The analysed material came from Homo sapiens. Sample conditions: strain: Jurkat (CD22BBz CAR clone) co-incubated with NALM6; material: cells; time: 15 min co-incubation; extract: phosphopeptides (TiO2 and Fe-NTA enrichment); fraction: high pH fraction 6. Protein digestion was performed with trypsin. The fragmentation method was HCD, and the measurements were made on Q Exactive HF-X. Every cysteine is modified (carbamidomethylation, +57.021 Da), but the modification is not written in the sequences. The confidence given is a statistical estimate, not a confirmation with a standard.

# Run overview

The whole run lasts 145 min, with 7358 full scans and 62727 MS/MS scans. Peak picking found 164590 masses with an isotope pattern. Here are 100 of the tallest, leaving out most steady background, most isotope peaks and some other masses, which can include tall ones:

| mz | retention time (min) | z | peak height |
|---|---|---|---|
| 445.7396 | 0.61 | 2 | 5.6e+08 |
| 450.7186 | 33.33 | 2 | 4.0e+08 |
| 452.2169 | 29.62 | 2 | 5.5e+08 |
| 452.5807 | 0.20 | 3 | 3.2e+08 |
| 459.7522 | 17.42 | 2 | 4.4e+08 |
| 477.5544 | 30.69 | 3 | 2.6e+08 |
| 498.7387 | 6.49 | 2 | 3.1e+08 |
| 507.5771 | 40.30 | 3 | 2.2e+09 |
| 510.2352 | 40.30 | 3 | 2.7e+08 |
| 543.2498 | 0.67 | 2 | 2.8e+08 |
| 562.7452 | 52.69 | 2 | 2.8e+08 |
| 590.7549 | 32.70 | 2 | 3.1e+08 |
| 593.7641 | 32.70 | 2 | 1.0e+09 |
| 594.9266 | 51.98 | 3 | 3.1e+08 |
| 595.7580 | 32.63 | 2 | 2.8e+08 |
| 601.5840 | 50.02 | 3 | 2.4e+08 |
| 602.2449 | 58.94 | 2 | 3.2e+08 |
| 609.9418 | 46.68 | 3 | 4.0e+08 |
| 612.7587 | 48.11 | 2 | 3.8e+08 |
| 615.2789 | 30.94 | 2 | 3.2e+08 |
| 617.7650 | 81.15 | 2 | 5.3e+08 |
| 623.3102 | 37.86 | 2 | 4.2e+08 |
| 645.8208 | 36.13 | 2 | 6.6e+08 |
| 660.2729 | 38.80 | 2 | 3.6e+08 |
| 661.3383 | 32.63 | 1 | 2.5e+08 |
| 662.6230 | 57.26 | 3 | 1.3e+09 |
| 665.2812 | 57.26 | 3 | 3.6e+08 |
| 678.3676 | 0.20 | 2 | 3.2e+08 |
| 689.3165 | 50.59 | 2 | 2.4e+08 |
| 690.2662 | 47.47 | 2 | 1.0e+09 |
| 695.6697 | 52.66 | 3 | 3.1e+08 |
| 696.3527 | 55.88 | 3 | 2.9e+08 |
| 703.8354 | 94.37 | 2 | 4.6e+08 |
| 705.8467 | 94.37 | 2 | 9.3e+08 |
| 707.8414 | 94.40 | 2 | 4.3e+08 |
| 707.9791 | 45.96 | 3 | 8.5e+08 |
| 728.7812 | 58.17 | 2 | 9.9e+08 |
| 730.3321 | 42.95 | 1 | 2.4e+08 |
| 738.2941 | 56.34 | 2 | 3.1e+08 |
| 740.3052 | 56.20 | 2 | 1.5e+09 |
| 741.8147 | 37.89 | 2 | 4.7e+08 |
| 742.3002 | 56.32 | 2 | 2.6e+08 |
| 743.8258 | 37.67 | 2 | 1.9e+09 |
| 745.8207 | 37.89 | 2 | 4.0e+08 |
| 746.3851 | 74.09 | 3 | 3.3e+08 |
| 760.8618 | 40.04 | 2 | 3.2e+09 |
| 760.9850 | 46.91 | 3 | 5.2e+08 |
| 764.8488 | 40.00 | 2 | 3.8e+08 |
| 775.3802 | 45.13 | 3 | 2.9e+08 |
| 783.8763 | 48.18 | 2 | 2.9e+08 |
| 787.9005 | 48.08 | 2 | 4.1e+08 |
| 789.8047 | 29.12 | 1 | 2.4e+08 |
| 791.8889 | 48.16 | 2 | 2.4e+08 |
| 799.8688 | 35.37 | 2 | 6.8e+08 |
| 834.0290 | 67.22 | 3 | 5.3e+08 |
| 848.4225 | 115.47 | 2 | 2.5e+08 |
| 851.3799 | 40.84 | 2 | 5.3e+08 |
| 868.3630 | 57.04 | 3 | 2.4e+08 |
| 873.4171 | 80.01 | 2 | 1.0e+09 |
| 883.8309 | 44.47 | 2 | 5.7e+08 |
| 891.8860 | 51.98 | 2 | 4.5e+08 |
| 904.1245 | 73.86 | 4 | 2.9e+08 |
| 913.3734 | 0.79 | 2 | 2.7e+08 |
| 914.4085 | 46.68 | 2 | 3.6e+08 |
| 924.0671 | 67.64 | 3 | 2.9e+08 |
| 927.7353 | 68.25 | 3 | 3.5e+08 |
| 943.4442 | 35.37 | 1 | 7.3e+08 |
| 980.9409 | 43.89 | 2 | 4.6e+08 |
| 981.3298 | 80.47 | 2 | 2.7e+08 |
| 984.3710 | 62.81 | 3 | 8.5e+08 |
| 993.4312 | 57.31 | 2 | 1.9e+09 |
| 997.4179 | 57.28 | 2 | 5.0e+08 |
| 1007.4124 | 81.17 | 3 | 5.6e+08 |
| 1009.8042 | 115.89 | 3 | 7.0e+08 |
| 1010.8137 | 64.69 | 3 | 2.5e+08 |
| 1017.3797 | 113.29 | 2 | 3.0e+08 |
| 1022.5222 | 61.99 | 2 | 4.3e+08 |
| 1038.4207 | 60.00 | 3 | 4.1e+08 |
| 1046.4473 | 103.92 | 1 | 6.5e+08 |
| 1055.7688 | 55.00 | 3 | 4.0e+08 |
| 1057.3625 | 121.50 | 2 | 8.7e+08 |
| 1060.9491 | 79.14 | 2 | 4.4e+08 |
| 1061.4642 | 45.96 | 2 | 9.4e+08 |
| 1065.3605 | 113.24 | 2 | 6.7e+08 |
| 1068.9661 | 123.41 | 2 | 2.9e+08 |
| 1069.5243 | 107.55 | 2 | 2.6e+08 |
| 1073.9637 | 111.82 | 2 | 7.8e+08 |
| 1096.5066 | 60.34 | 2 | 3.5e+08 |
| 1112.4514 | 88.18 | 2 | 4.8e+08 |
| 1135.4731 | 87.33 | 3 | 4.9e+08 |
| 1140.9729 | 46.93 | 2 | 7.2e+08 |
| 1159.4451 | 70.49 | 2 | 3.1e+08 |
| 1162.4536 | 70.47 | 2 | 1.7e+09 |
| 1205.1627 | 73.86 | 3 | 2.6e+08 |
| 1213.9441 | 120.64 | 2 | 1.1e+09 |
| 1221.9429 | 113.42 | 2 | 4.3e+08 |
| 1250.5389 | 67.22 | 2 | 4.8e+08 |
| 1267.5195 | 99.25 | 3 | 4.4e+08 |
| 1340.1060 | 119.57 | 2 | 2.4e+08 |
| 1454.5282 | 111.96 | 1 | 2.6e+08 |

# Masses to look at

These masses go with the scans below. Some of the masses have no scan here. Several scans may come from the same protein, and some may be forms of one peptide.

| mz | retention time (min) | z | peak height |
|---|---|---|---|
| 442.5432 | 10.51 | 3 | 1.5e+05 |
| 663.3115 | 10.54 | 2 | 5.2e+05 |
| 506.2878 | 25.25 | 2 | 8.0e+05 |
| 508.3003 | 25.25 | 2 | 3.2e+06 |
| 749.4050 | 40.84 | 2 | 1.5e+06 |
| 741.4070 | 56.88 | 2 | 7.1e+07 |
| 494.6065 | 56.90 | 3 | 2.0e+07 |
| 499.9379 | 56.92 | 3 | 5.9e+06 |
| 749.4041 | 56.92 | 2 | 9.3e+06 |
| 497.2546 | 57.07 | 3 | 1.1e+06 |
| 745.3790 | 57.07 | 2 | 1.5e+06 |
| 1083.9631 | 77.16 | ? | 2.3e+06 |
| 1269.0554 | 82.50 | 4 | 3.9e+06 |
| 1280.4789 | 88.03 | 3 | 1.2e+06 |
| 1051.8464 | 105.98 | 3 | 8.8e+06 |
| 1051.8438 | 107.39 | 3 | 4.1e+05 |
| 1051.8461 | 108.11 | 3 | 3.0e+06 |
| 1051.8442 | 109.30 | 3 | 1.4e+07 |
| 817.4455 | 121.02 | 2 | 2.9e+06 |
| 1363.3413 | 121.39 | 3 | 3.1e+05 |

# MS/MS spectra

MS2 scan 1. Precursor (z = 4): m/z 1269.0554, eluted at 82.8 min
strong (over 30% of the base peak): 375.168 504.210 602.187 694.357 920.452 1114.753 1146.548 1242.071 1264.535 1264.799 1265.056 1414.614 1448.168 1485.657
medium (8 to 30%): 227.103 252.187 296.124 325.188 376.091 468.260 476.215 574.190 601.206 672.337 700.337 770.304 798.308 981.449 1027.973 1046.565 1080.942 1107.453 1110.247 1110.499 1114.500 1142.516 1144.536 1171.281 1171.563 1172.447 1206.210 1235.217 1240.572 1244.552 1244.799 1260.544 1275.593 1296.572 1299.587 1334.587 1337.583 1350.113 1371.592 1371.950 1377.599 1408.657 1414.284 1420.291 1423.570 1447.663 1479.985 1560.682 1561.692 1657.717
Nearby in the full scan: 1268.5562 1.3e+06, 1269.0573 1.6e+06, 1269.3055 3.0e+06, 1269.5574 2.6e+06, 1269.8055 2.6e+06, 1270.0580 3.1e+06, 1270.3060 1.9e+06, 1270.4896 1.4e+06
Putative IDs: unidentified

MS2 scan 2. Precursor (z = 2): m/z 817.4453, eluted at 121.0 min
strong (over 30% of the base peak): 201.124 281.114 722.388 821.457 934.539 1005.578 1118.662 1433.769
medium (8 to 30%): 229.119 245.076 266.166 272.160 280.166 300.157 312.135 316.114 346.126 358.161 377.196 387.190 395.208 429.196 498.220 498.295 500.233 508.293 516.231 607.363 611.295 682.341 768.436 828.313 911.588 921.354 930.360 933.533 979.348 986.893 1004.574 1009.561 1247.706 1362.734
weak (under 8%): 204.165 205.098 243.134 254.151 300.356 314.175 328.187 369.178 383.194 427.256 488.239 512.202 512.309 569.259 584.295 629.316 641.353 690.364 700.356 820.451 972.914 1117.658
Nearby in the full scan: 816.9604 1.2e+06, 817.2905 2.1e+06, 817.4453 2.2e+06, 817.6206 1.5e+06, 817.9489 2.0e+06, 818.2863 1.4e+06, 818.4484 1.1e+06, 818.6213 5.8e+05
Putative IDs: {"SLADELALVDVLEDK[Label:2H(4)]": "99%"}
From: L-lactate dehydrogenase B chain (LDHB, P07195)
Fragment assignments:
  266.166 y(2)
  395.208 y(3)
  508.293 y(4)
  607.363 y(5)
  722.388 y(6)
  821.457 y(7)
  934.539 y(8)
  1005.578 y(9)
  1118.662 y(10)
  1247.706 y(11)
  1362.734 y(12)
  1433.769 y(13)
  201.124 b(2)
  272.160 b(3)
  387.190 b(4)
  516.231 b(5)
  629.316 b(6)
  700.356 b(7)
  377.196 y(3)-H2O
  254.151 b(3)-H2O
  369.178 b(4)-H2O
  498.220 b(5)-H2O
  682.341 b(7)-H2O
  488.239 a(5)
  243.134 int EL
  245.076 int DE
  300.157 int LAD
  316.114 int ADE
  328.187 int LVD
  358.161 int DEL
  427.256 int ELAL
  429.196 int LADE

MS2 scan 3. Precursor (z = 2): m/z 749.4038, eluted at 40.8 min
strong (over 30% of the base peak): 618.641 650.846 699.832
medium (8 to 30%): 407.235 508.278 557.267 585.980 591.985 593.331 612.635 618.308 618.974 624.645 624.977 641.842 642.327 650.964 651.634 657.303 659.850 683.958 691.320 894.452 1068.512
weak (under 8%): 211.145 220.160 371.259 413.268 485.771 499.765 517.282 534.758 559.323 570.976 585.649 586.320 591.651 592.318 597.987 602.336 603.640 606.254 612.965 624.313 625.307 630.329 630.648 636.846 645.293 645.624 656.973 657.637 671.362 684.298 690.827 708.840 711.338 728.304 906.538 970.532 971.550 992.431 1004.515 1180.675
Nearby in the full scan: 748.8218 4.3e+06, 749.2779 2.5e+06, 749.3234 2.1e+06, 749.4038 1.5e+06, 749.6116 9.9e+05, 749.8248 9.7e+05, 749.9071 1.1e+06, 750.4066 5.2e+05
Putative IDs: {"SK[Label:2H(4)]PIPIM[Oxidation]PAS[Phospho]PQK[Label:2H(4)]": "25%"}
From: Dynamin-1-like protein (DNM1L, O00429), if the peptide is right
Fragment assignments:
  711.338 y(6)
  1068.512 y(9)
  534.758 y(9)(2+)
  220.160 b(2)
  970.532 y(9)-H3PO4
  1004.515 y(9)-CH4SO
  485.771 y(9)-H3PO4(2+)
  1180.675 y(11)-H3PO4
  413.268 b(4)-NH3

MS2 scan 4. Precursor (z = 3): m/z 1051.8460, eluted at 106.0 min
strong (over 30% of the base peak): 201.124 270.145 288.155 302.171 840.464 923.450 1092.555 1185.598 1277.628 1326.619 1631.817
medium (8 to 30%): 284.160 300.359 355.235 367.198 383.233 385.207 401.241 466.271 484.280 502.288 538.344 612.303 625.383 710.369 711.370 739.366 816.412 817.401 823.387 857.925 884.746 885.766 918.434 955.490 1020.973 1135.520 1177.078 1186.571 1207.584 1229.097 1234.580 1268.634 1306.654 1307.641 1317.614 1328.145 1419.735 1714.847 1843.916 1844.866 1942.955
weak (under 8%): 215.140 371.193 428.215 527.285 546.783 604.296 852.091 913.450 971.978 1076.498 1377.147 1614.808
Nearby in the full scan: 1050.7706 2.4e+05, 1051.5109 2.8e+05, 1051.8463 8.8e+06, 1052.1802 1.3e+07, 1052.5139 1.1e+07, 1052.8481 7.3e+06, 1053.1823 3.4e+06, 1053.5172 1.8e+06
Putative IDs: {"TVSLTPSPTTQVET[Phospho]PDLVDHDNTSPLFR[Label:13C(6)]": "99%"}
From: Tyrosine-protein phosphatase non-receptor type 12 (PTPN12, Q05209)
Fragment assignments:
  538.344 y(4)
  625.383 y(5)
  840.464 y(7)
  955.490 y(8)
  1092.555 y(9)
  546.783 y(9)(2+)
  1207.584 y(10)
  604.296 y(10)(2+)
  1306.654 y(11)
  1419.735 y(12)
  710.369 y(12)(2+)
  1631.817 y(14)
  816.412 y(14)(2+)
  1020.973 y(17)(2+)
  1135.520 y(19)(2+)
  1234.580 y(21)(2+)
  1326.619 y(23)(2+)
  1377.147 y(24)(2+)
  201.124 b(2)
  288.155 b(3)
  401.241 b(4)
  502.288 b(5)
  1614.808 y(14)-NH3
  1714.847 y(15)-H3PO4
  857.925 y(15)-H3PO4(2+)
  1843.916 y(16)-H3PO4
  1942.955 y(17)-H3PO4
  971.978 y(17)-H3PO4(2+)
  1076.498 y(18)-NH3(2+)
  1185.598 y(21)-H3PO4(2+)
  1229.097 y(22)-H3PO4(2+)
  1277.628 y(23)-H3PO4(2+)
  1317.614 y(23)-H2O(2+)
  1328.145 y(24)-H3PO4(2+)
  270.145 b(3)-H2O
  383.233 b(4)-H2O
  484.280 b(5)-H2O
  215.140 int LT
  284.160 int SLT-H2O
  302.171 int SLT
  428.215 int PTTQ
  527.285 int PTTQV
  612.303 int PSPTTQ

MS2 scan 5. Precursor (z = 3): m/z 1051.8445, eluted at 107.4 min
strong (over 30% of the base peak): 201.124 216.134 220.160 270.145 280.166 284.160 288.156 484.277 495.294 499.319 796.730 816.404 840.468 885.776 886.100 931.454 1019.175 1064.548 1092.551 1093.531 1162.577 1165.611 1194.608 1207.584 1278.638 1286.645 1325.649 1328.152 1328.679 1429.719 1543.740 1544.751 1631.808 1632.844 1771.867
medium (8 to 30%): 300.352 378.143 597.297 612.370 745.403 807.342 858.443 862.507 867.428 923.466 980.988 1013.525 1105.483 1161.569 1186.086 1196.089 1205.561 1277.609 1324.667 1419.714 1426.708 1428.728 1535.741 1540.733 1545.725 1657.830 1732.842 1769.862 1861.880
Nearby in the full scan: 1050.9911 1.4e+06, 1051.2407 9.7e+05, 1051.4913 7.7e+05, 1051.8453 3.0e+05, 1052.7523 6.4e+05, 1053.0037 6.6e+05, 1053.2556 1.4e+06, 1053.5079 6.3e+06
Same precursor as scan 4. A modification may sit on another residue here, which would move the fragments between the two sites. Recurring here: that scan's b(2), b(3), y(7), y(9), y(10), y(12), y(14) and y(14)(2+).
Putative IDs: {"TVSLT[Phospho]PSPTTQVETPDLVDHDNTSPLFR[Label:13C(6)]": "65%", "TVSLTPS[Phospho]PTTQVETPDLVDHDNTSPLFR[Label:13C(6)]": "20%"}
From: Tyrosine-protein phosphatase non-receptor type 12 (PTPN12, Q05209)
Fragment assignments for the first candidate:
  840.468 y(7)
  1092.551 y(9)
  1207.584 y(10)
  1419.714 y(12)
  1631.808 y(14)
  816.404 y(14)(2+)
  1732.842 y(15)
  1861.880 y(16)
  931.454 y(16)(2+)
  980.988 y(17)(2+)
  1194.608 y(21)(2+)
  1286.645 y(23)(2+)
  201.124 b(2)
  288.156 b(3)
  1186.086 y(21)-NH3(2+)
  1277.609 y(23)-H2O(2+)
  1328.152 y(24)-H3PO4(2+)
  270.145 b(3)-H2O
  484.277 b(5)-H3PO4
  1205.561 b(22)-H2O(2+)
  1019.175 precursor-H3PO4(3+)

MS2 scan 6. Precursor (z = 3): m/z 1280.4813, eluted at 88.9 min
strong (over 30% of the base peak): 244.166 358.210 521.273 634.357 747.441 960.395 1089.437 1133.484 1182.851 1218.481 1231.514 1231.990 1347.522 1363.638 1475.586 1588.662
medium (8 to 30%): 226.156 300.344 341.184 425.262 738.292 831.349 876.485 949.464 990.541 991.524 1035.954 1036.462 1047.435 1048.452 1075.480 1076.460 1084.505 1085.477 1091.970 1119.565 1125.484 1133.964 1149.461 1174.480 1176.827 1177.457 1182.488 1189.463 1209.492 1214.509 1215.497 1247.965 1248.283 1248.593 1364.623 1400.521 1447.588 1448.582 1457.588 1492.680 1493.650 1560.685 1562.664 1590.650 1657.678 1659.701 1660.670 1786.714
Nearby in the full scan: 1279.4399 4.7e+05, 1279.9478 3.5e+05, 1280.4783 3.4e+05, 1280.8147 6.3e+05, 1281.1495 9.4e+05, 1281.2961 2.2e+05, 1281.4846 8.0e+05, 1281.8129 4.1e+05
Putative IDs: {"TGEEREEEEEEQIS[Phospho]ES[Phospho]ES[Phospho]EDEENEIIYNPK": "85%"}
From: Splicing factor 3A subunit 3 (SF3A3, Q12874)
Fragment assignments:
  244.166 y(2)
  358.210 y(3)
  521.273 y(4)
  634.357 y(5)
  747.441 y(6)
  876.485 y(7)
  1119.565 y(9)
  1363.638 y(11)
  1492.680 y(12)
  1659.701 y(13)
  831.349 b(7)
  960.395 b(8)
  1089.437 b(9)
  1218.481 b(10)
  1347.522 b(11)
  1475.586 b(12)
  738.292 b(12)(2+)
  1588.662 b(13)
  226.156 y(2)-H2O
  341.184 y(3)-NH3
  1657.678 b(14)-H3PO4
  1786.714 b(15)-H3PO4
  1447.588 a(12)
  1448.582 a(12) isotope

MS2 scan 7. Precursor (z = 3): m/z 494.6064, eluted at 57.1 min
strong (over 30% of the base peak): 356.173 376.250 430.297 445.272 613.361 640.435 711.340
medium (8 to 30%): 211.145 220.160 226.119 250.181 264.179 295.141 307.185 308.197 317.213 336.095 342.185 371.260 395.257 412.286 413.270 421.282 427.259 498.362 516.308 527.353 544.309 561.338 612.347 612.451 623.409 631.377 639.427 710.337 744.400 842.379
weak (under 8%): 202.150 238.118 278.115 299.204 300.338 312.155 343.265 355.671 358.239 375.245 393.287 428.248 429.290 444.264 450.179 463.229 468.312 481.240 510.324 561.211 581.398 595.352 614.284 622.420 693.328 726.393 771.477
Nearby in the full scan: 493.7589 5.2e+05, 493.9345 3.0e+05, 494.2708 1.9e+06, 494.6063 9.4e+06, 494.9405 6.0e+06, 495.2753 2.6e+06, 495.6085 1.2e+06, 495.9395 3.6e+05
Putative IDs: {"SK[Label:2H(4)]PIPIMPAS[Phospho]PQK[Label:2H(4)]": "99%"}
From: Dynamin-1-like protein (DNM1L, O00429)
Fragment assignments:
  376.250 y(3)
  614.284 y(5)
  711.340 y(6)
  356.173 y(6)(2+)
  842.379 y(7)
  220.160 b(2)
  317.213 b(3)
  430.297 b(4)
  527.353 b(5)
  264.179 b(5)(2+)
  640.435 b(6)
  771.477 b(7)
  358.239 y(3)-H2O
  445.272 y(4)-H3PO4
  516.308 y(5)-H3PO4
  613.361 y(6)-H3PO4
  693.328 y(6)-H2O
  307.185 y(6)-H3PO4(2+)
  744.400 y(7)-H3PO4
  202.150 b(2)-H2O
  299.204 b(3)-H2O
  412.286 b(4)-H2O
  413.270 b(4)-NH3
  510.324 b(5)-NH3
  622.420 b(6)-H2O
  623.409 b(6)-NH3
  211.145 int PI
  226.119 int PQ
  308.197 int PIP
  336.095 int PAS[Phospho]
  342.185 int PIM
  343.265 int K[Label:2H(4)]PI
  421.282 int PIPI
  561.211 int PAS[Phospho]PQ

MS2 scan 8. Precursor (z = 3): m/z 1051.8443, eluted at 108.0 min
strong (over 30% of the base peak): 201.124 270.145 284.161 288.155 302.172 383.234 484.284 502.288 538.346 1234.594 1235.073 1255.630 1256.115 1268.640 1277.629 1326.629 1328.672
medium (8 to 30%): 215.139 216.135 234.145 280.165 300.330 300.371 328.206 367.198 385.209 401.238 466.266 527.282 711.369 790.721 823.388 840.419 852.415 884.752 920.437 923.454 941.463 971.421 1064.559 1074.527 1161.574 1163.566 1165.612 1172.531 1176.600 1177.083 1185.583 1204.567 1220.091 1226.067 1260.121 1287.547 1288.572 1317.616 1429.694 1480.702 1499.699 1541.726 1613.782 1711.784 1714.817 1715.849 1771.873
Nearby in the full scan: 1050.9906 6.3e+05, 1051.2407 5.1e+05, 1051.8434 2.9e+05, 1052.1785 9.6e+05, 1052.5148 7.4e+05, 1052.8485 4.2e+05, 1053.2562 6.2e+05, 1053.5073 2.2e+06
Same precursor as scan 4, but 2 min later. A modification may sit on another residue here, which would move the fragments between the two sites. The peaks in common include scan 4's b(2), b(3), b(4), b(5), y(4), y(21)(2+) and y(23)(2+).
Putative IDs: {"TVSLTPSPTTQVETPDLVDHDNTS[Phospho]PLFR[Label:13C(6)]": "90%", "TVSLTPSPTTQVETPDLVDHDNT[Phospho]SPLFR[Label:13C(6)]": "10%"}
From: Tyrosine-protein phosphatase non-receptor type 12 (PTPN12, Q05209)
Fragment assignments for the first candidate:
  328.206 y(2)
  538.346 y(4)
  920.437 y(7)
  1172.531 y(9)
  1287.547 y(10)
  1499.699 y(12)
  1711.784 y(14)
  971.421 y(16)(2+)
  1234.594 y(21)(2+)
  1326.629 y(23)(2+)
  201.124 b(2)
  288.155 b(3)
  401.238 b(4)
  502.288 b(5)
  1074.527 y(9)-H3PO4
  1613.782 y(14)-H3PO4
  1714.817 y(15)-H3PO4
  1185.583 y(21)-H3PO4(2+)
  1226.067 y(21)-NH3(2+)
  1277.629 y(23)-H3PO4(2+)
  1317.616 y(23)-H2O(2+)
  270.145 b(3)-H2O
  383.234 b(4)-H2O
  484.284 b(5)-H2O
  215.139 int LT
  284.161 int SLT-H2O
  302.172 int SLT
  527.282 int PTTQV

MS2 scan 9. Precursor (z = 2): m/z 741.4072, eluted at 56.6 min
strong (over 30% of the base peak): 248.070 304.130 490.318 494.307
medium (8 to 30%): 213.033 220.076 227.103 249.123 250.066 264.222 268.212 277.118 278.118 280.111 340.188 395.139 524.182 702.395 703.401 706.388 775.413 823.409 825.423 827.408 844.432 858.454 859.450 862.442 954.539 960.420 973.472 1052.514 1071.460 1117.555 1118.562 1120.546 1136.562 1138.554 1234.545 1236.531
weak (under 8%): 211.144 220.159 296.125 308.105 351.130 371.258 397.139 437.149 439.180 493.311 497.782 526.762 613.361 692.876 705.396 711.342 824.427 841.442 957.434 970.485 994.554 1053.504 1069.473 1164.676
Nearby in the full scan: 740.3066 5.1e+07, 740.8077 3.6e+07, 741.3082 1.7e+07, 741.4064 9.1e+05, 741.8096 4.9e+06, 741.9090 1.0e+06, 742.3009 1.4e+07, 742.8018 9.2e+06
Putative IDs: {"SK[Label:2H(4)]PIPIMPAS[Phospho]PQK[Label:2H(4)]": "45%"}
From: Dynamin-1-like protein (DNM1L, O00429), if the peptide is right
Fragment assignments:
  711.342 y(6)
  1052.514 y(9)
  526.762 y(9)(2+)
  220.159 b(2)
  613.361 y(6)-H3PO4
  954.539 y(9)-H3PO4
  1164.676 y(11)-H3PO4

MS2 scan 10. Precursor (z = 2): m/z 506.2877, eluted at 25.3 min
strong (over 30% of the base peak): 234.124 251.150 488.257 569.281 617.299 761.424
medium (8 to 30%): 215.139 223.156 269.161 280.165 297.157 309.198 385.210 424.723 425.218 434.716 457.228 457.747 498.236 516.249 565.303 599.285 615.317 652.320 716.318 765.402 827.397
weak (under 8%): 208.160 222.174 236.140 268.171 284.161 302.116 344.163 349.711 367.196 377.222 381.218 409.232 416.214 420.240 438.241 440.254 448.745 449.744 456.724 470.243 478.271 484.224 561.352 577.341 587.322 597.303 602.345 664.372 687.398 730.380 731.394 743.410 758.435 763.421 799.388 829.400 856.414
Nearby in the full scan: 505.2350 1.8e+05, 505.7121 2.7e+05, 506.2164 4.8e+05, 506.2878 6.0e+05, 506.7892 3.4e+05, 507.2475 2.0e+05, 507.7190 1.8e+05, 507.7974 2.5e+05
Putative IDs: {"IHPVSTMVK": "99%"}
From: L-lactate dehydrogenase B chain (LDHB, P07195)
Fragment assignments:
  377.222 y(3)
  478.271 y(4)
  565.303 y(5)
  664.372 y(6)
  761.424 y(7)
  381.218 y(7)(2+)
  449.744 y(8)(2+)
  251.150 b(2)
  743.410 y(7)-H2O
  223.156 a(2)
  284.161 int PVS
  385.210 int PVST
  516.249 int PVSTM
  615.317 int PVSTMV

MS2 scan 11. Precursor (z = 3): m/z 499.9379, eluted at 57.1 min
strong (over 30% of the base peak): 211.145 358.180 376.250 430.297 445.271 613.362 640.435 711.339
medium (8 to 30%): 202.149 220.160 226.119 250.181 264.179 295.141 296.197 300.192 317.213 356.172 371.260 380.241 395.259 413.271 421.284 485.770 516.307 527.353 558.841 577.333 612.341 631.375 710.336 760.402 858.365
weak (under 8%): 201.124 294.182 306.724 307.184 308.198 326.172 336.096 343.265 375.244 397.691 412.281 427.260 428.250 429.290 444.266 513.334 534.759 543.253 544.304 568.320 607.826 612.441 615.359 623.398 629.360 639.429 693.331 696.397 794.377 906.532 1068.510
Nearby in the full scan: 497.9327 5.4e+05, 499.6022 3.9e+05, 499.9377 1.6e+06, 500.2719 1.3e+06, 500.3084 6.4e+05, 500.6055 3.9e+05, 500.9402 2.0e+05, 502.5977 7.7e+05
Compared with scan 7, the neutral mass is about 15.99 Da heavier. Shared peaks include that scan's b(3), b(4), b(5), b(5)(2+), b(6), y(3), y(6) and y(6)(2+).
Putative IDs: {"SK[Label:2H(4)]PIPIM[Oxidation]PAS[Phospho]PQK[Label:2H(4)]": "99%"}
From: Dynamin-1-like protein (DNM1L, O00429)
Fragment assignments:
  376.250 y(3)
  543.253 y(4)
  711.339 y(6)
  356.172 y(6)(2+)
  1068.510 y(9)
  534.759 y(9)(2+)
  220.160 b(2)
  317.213 b(3)
  430.297 b(4)
  527.353 b(5)
  264.179 b(5)(2+)
  640.435 b(6)
  445.271 y(4)-H3PO4
  516.307 y(5)-H3PO4
  613.362 y(6)-H3PO4
  693.331 y(6)-H2O
  307.184 y(6)-H3PO4(2+)
  760.402 y(7)-H3PO4
  794.377 y(7)-CH4SO
  485.770 y(9)-H3PO4(2+)
  202.149 b(2)-H2O
  413.271 b(4)-NH3
  612.441 a(6)
  211.145 int PI
  226.119 int PQ
  308.198 int PIP
  336.096 int PAS[Phospho]
  343.265 int K[Label:2H(4)]PI
  358.180 int PIM[Oxidation]
  421.284 int PIPI
  568.320 int PIPIM[Oxidation]

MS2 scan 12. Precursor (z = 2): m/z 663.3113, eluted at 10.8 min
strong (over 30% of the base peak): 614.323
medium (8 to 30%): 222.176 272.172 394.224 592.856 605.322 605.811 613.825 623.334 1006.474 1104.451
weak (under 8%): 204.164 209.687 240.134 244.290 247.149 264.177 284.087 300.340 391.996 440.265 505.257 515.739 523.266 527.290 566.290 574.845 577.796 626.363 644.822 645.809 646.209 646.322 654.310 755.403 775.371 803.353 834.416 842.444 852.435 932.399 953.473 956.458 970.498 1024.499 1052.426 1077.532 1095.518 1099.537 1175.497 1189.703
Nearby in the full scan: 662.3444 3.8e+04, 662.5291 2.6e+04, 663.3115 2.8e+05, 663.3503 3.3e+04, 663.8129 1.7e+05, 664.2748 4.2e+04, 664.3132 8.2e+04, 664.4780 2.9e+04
Putative IDs: {"TR[Label:13C(6)]S[Phospho]CLVEGDAK[Label:2H(4)]": "98%"}
From: Tyrosine-protein phosphatase non-receptor type 12 (PTPN12, Q05209)
Fragment assignments:
  222.176 y(2)
  394.224 y(4)
  523.266 y(5)
  264.177 b(2)
  803.353 b(6)
  932.399 b(7)
  1104.451 b(9)
  1175.497 b(10)
  204.164 y(2)-H2O
  505.257 y(5)-H2O
  247.149 b(2)-NH3
  1006.474 b(9)-H3PO4
  614.323 precursor-H3PO4(2+)
  654.310 precursor-H2O(2+)

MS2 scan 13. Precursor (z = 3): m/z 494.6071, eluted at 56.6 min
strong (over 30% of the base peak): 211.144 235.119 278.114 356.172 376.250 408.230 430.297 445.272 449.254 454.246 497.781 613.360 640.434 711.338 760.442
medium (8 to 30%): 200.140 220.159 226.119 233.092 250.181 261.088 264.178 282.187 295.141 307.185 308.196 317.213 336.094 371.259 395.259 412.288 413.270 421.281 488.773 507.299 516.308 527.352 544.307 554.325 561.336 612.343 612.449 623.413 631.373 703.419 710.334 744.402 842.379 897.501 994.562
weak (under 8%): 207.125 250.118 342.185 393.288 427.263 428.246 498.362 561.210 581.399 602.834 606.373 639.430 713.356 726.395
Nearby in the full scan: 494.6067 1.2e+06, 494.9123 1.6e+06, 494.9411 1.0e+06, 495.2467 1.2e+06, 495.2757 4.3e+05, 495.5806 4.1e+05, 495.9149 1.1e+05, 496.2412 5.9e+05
The same precursor as scan 7 and at about the same time. Shared peaks include scan 7's b(4), b(5), b(5)(2+), b(6), y(3), y(6), y(6)(2+) and y(7).
Putative IDs: {"SK[Label:2H(4)]PIPIMPAS[Phospho]PQK[Label:2H(4)]": "99%"}
From: Dynamin-1-like protein (DNM1L, O00429)
Fragment assignments:
  376.250 y(3)
  711.338 y(6)
  356.172 y(6)(2+)
  842.379 y(7)
  220.159 b(2)
  317.213 b(3)
  430.297 b(4)
  527.352 b(5)
  264.178 b(5)(2+)
  640.434 b(6)
  445.272 y(4)-H3PO4
  516.308 y(5)-H3PO4
  613.360 y(6)-H3PO4
  307.185 y(6)-H3PO4(2+)
  744.402 y(7)-H3PO4
  412.288 b(4)-H2O
  413.270 b(4)-NH3
  623.413 b(6)-NH3
  211.144 int PI
  226.119 int PQ
  308.196 int PIP
  336.094 int PAS[Phospho]
  342.185 int PIM
  421.281 int PIPI
  561.210 int PAS[Phospho]PQ

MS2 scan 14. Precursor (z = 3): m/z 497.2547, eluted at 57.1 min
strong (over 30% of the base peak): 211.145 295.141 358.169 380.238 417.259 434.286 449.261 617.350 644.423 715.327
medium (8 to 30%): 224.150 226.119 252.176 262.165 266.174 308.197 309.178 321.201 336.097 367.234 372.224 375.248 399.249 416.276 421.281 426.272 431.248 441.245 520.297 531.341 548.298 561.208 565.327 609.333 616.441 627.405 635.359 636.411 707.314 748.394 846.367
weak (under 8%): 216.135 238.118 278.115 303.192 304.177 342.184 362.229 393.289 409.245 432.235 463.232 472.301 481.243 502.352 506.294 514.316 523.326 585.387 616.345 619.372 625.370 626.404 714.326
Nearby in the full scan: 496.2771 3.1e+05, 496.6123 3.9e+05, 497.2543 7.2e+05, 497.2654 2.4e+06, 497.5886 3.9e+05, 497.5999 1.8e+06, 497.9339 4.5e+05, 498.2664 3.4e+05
Putative IDs: {"SKPIPIM[Oxidation]PAS[Phospho]PQK": "90%"}
From: Dynamin-1-like protein (DNM1L, O00429)
Fragment assignments:
  372.224 y(3)
  707.314 y(6)
  216.135 b(2)
  426.272 b(4)
  523.326 b(5)
  262.165 b(5)(2+)
  636.411 b(6)
  441.245 y(4)-H3PO4
  609.333 y(6)-H3PO4
  409.245 b(4)-NH3
  506.294 b(5)-NH3
  432.235 b(8)-NH3(2+)

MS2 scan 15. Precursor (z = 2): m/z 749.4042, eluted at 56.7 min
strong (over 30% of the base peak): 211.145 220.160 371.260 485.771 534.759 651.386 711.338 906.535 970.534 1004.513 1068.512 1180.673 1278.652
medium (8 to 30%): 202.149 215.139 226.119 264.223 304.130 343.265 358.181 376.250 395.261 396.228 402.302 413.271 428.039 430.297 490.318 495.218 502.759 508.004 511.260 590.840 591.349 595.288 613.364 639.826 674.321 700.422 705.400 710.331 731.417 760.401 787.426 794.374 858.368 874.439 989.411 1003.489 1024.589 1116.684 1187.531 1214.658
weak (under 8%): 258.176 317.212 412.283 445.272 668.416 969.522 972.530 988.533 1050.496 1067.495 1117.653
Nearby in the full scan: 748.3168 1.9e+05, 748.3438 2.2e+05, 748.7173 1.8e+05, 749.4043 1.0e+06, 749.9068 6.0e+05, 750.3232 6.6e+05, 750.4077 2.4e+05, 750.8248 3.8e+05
Same neutral mass as scan 11, at another charge and at about the same time. Shared peaks include scan 11's b(2), b(3), b(4), y(3), y(6), y(9) and y(9)(2+).
Putative IDs: {"SK[Label:2H(4)]PIPIM[Oxidation]PAS[Phospho]PQK[Label:2H(4)]": "99%"}
From: Dynamin-1-like protein (DNM1L, O00429)
Fragment assignments:
  376.250 y(3)
  711.338 y(6)
  858.368 y(7)
  1068.512 y(9)
  534.759 y(9)(2+)
  1278.652 y(11)
  639.826 y(11)(2+)
  220.160 b(2)
  317.212 b(3)
  430.297 b(4)
  445.272 y(4)-H3PO4
  613.364 y(6)-H3PO4
  760.401 y(7)-H3PO4
  794.374 y(7)-CH4SO
  970.534 y(9)-H3PO4
  1004.513 y(9)-CH4SO
  1050.496 y(9)-H2O
  485.771 y(9)-H3PO4(2+)
  502.759 y(9)-CH4SO(2+)
  1180.673 y(11)-H3PO4
  1214.658 y(11)-CH4SO
  590.840 y(11)-H3PO4(2+)
  202.149 b(2)-H2O
  412.283 b(4)-H2O
  413.271 b(4)-NH3
  1024.589 b(10)-H3PO4
  402.302 a(4)
  700.422 precursor-H3PO4(2+)
  211.145 int PI
  226.119 int PQ
  343.265 int K[Label:2H(4)]PI
  358.181 int PIM[Oxidation]

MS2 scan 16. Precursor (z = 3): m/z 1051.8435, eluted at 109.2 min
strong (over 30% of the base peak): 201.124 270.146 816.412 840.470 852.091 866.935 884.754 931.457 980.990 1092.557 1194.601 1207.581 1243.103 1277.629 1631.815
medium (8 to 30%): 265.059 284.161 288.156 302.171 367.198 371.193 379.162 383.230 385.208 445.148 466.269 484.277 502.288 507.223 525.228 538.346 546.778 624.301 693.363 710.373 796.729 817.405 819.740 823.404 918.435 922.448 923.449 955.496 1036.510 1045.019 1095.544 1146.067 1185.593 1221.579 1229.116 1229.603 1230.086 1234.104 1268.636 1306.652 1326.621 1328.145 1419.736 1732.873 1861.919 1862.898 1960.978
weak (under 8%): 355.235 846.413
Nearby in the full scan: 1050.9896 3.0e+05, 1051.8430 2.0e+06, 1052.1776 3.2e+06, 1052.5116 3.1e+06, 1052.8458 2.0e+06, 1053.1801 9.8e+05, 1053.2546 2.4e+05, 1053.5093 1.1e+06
Same precursor as scan 8. A modification may sit on another residue here, which would move the fragments between the two sites. Shared peaks include that scan's b(2), b(3), b(5), y(4) and y(23)(2+).
Putative IDs: {"TVSLTPS[Phospho]PTTQVETPDLVDHDNTSPLFR[Label:13C(6)]": "98%"}
From: Tyrosine-protein phosphatase non-receptor type 12 (PTPN12, Q05209)
Fragment assignments:
  538.346 y(4)
  840.470 y(7)
  955.496 y(8)
  1092.557 y(9)
  546.778 y(9)(2+)
  1207.581 y(10)
  1306.652 y(11)
  1419.736 y(12)
  710.373 y(12)(2+)
  1631.815 y(14)
  816.412 y(14)(2+)
  1732.873 y(15)
  866.935 y(15)(2+)
  1861.919 y(16)
  931.457 y(16)(2+)
  1960.978 y(17)
  980.990 y(17)(2+)
  1045.019 y(18)(2+)
  1095.544 y(19)(2+)
  1146.067 y(20)(2+)
  1194.601 y(21)(2+)
  1326.621 y(23)(2+)
  201.124 b(2)
  288.156 b(3)
  502.288 b(5)
  922.448 y(16)-H2O(2+)
  1036.510 y(18)-NH3(2+)
  1185.593 y(21)-H2O(2+)
  1229.116 y(22)-H3PO4(2+)
  1277.629 y(23)-H3PO4(2+)
  1328.145 y(24)-H3PO4(2+)
  270.146 b(3)-H2O
  383.230 b(4)-H2O
  484.277 b(5)-H2O
  265.059 int PS[Phospho]
  284.161 int SLT-H2O
  302.171 int SLT

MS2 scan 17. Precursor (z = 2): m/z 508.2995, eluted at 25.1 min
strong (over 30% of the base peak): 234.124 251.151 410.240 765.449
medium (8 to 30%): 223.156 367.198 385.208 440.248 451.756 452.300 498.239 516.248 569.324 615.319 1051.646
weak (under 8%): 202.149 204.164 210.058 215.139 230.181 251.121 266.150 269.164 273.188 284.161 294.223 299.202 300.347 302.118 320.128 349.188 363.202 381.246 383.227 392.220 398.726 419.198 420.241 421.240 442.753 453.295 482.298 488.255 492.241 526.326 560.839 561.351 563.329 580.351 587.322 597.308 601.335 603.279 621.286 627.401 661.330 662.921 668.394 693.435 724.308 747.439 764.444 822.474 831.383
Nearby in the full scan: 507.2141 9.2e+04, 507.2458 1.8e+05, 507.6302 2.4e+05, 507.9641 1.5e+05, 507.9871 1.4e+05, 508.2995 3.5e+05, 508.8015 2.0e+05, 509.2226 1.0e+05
Relative to scan 10, this peptide measures about 4.02 Da heavier. The peaks in common include that scan's b(2). Shifted by that mass: scan 10's y(3) to 381.246, y(4) to 482.298, y(5) to 569.324, y(6) to 668.394, y(7) to 765.449.
Putative IDs: {"IHPVSTMVK[Label:2H(4)]": "99%"}
From: L-lactate dehydrogenase B chain (LDHB, P07195)
Fragment assignments:
  381.246 y(3)
  482.298 y(4)
  569.324 y(5)
  668.394 y(6)
  765.449 y(7)
  383.227 y(7)(2+)
  451.756 y(8)(2+)
  251.151 b(2)
  747.439 y(7)-H2O
  442.753 y(8)-H2O(2+)
  223.156 a(2)
  266.150 int PVS-H2O
  284.161 int PVS
  302.118 int STM-H2O
  320.128 int STM
  385.208 int PVST
  419.198 int VSTM
  516.248 int PVSTM
  615.319 int PVSTMV

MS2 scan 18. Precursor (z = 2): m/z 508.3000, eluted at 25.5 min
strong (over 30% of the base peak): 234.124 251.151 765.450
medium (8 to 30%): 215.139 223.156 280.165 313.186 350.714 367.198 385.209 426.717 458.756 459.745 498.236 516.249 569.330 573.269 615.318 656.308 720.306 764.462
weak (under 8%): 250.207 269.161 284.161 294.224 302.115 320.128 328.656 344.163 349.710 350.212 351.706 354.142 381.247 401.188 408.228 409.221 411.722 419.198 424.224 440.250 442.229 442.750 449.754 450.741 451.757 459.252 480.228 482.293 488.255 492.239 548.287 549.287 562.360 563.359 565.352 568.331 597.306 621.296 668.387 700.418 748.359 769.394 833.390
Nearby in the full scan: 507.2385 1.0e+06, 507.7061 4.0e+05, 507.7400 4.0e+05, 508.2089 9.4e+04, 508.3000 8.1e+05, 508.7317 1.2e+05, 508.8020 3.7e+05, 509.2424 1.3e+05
Same precursor as scan 17 and at about the same time. The peaks in common include scan 17's b(2), y(3), y(4), y(5), y(6), y(7) and y(8)(2+).
Putative IDs: {"IHPVSTMVK[Label:2H(4)]": "99%"}
From: L-lactate dehydrogenase B chain (LDHB, P07195)
Fragment assignments:
  250.207 y(2)
  381.247 y(3)
  482.293 y(4)
  569.330 y(5)
  668.387 y(6)
  765.450 y(7)
  451.757 y(8)(2+)
  251.151 b(2)
  442.750 y(8)-H2O(2+)
  424.224 b(8)-H2O(2+)
  223.156 a(2)
  284.161 int PVS
  302.115 int STM-H2O
  320.128 int STM
  385.209 int PVST
  419.198 int VSTM
  516.249 int PVSTM
  615.318 int PVSTMV

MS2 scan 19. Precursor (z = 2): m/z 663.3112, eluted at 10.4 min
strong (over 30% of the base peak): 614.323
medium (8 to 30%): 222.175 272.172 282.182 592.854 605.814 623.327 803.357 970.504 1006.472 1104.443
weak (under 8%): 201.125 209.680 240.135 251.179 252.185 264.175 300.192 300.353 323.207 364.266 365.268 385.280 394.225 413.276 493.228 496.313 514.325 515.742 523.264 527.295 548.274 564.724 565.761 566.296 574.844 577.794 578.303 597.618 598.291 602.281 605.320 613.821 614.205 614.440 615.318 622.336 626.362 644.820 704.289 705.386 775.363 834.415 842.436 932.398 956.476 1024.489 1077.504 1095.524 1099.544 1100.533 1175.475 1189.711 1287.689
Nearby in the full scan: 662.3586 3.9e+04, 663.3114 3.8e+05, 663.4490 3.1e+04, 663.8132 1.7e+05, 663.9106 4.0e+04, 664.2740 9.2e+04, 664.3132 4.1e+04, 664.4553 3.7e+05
The same precursor as scan 12 and at about the same time. Recurring here: scan 12's b(2), b(6), b(7), b(9), b(10), y(2), y(4) and y(5).
Putative IDs: {"TR[Label:13C(6)]S[Phospho]CLVEGDAK[Label:2H(4)]": "95%"}
From: Tyrosine-protein phosphatase non-receptor type 12 (PTPN12, Q05209)
Fragment assignments:
  222.175 y(2)
  394.225 y(4)
  523.264 y(5)
  622.336 y(6)
  264.175 b(2)
  704.289 b(5)
  803.357 b(6)
  932.398 b(7)
  1104.443 b(9)
  1175.475 b(10)
  493.228 b(4)-H3PO4
  705.386 b(6)-H3PO4
  834.415 b(7)-H3PO4
  1006.472 b(9)-H3PO4
  1077.504 b(10)-H3PO4
  775.363 a(6)
  614.323 precursor-H3PO4(2+)

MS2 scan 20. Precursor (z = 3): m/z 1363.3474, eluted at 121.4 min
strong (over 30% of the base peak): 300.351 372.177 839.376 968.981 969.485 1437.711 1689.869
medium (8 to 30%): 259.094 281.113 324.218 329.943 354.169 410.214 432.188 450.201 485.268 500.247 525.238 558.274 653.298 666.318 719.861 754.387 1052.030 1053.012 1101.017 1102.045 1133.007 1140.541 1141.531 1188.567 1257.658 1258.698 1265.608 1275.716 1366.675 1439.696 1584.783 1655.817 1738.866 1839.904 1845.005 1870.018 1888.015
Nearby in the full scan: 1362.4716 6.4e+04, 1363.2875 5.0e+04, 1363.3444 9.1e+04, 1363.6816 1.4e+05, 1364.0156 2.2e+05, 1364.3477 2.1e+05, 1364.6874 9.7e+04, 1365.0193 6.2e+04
Putative IDs: {"EEILQPPEPHPVPPILTPS[Phospho]PPSAFPTVTTVWQDNDR[Label:13C(6)]": "90%"}
From: Tyrosine-protein phosphatase non-receptor type 12 (PTPN12, Q05209)
Fragment assignments:
  410.214 y(3)
  525.238 y(4)
  653.298 y(5)
  839.376 y(6)
  1140.541 y(9)
  1437.711 y(12)
  1584.783 y(13)
  1655.817 y(14)
  1839.904 y(16)
  968.981 y(17)(2+)
  1101.017 y(19)(2+)
  259.094 b(2)
  372.177 b(3)
  1888.015 b(17)
  354.169 b(3)-H2O
  1870.018 b(17)-H2O
  969.485 y(17)(2+) isotope

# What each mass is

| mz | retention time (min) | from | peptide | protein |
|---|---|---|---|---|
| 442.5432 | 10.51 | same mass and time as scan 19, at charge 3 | TR[Label:13C(6)]S[Phospho]CLVEGDAK[Label:2H(4)] | PTPN12 |
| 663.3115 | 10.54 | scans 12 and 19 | TR[Label:13C(6)]S[Phospho]CLVEGDAK[Label:2H(4)] | PTPN12 |
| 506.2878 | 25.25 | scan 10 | IHPVSTMVK | LDHB |
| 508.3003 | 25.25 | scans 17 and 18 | IHPVSTMVK[Label:2H(4)] | LDHB |
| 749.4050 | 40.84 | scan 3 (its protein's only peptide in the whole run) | SK[Label:2H(4)]PIPIM[Oxidation]PAS[Phospho]PQK[Label:2H(4)] (only a guess) | DNM1L, if the peptide is right (rests on one peptide) |
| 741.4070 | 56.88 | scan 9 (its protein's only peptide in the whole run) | SK[Label:2H(4)]PIPIMPAS[Phospho]PQK[Label:2H(4)] (only a guess) | DNM1L, if the peptide is right (rests on one peptide) |
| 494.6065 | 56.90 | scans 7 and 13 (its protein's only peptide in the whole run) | SK[Label:2H(4)]PIPIMPAS[Phospho]PQK[Label:2H(4)] | DNM1L (rests on one peptide) |
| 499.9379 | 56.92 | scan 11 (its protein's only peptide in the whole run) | SK[Label:2H(4)]PIPIM[Oxidation]PAS[Phospho]PQK[Label:2H(4)] | DNM1L (rests on one peptide) |
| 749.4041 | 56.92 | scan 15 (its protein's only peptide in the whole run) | SK[Label:2H(4)]PIPIM[Oxidation]PAS[Phospho]PQK[Label:2H(4)] | DNM1L (rests on one peptide) |
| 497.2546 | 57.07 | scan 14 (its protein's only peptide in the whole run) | SKPIPIM[Oxidation]PAS[Phospho]PQK | DNM1L (rests on one peptide) |
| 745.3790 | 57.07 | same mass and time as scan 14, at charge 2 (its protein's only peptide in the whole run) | SKPIPIM[Oxidation]PAS[Phospho]PQK | DNM1L (rests on one peptide) |
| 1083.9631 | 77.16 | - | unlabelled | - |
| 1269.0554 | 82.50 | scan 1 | unlabelled | - |
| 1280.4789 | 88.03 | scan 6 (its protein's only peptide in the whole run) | TGEEREEEEEEQIS[Phospho]ES[Phospho]ES[Phospho]EDEENEIIYNPK | SF3A3 (rests on one peptide) |
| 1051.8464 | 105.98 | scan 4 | TVSLTPSPTTQVET[Phospho]PDLVDHDNTSPLFR[Label:13C(6)] | PTPN12 |
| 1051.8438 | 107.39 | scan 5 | TVSLT[Phospho]PSPTTQVETPDLVDHDNTSPLFR[Label:13C(6)] (site uncertain) | PTPN12 |
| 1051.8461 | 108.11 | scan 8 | TVSLTPSPTTQVETPDLVDHDNTS[Phospho]PLFR[Label:13C(6)] (site uncertain) | PTPN12 |
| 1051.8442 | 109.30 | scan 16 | TVSLTPS[Phospho]PTTQVETPDLVDHDNTSPLFR[Label:13C(6)] | PTPN12 |
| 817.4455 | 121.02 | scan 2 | SLADELALVDVLEDK[Label:2H(4)] | LDHB |
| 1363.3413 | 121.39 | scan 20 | EEILQPPEPHPVPPILTPS[Phospho]PPSAFPTVTTVWQDNDR[Label:13C(6)] | PTPN12 |

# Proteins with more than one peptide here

- Scans 2, 10, 17 and 18: 2 peptides of L-lactate dehydrogenase B chain (LDHB, P07195). These scans cover residues 44-58 and 271-279 of its 334 residues.
- Scans 4, 5, 8, 12, 16, 19 and 20: 3 peptides of Tyrosine-protein phosphatase non-receptor type 12 (PTPN12, Q05209). These scans cover residues 340-386 and 565-592 of its 780 residues.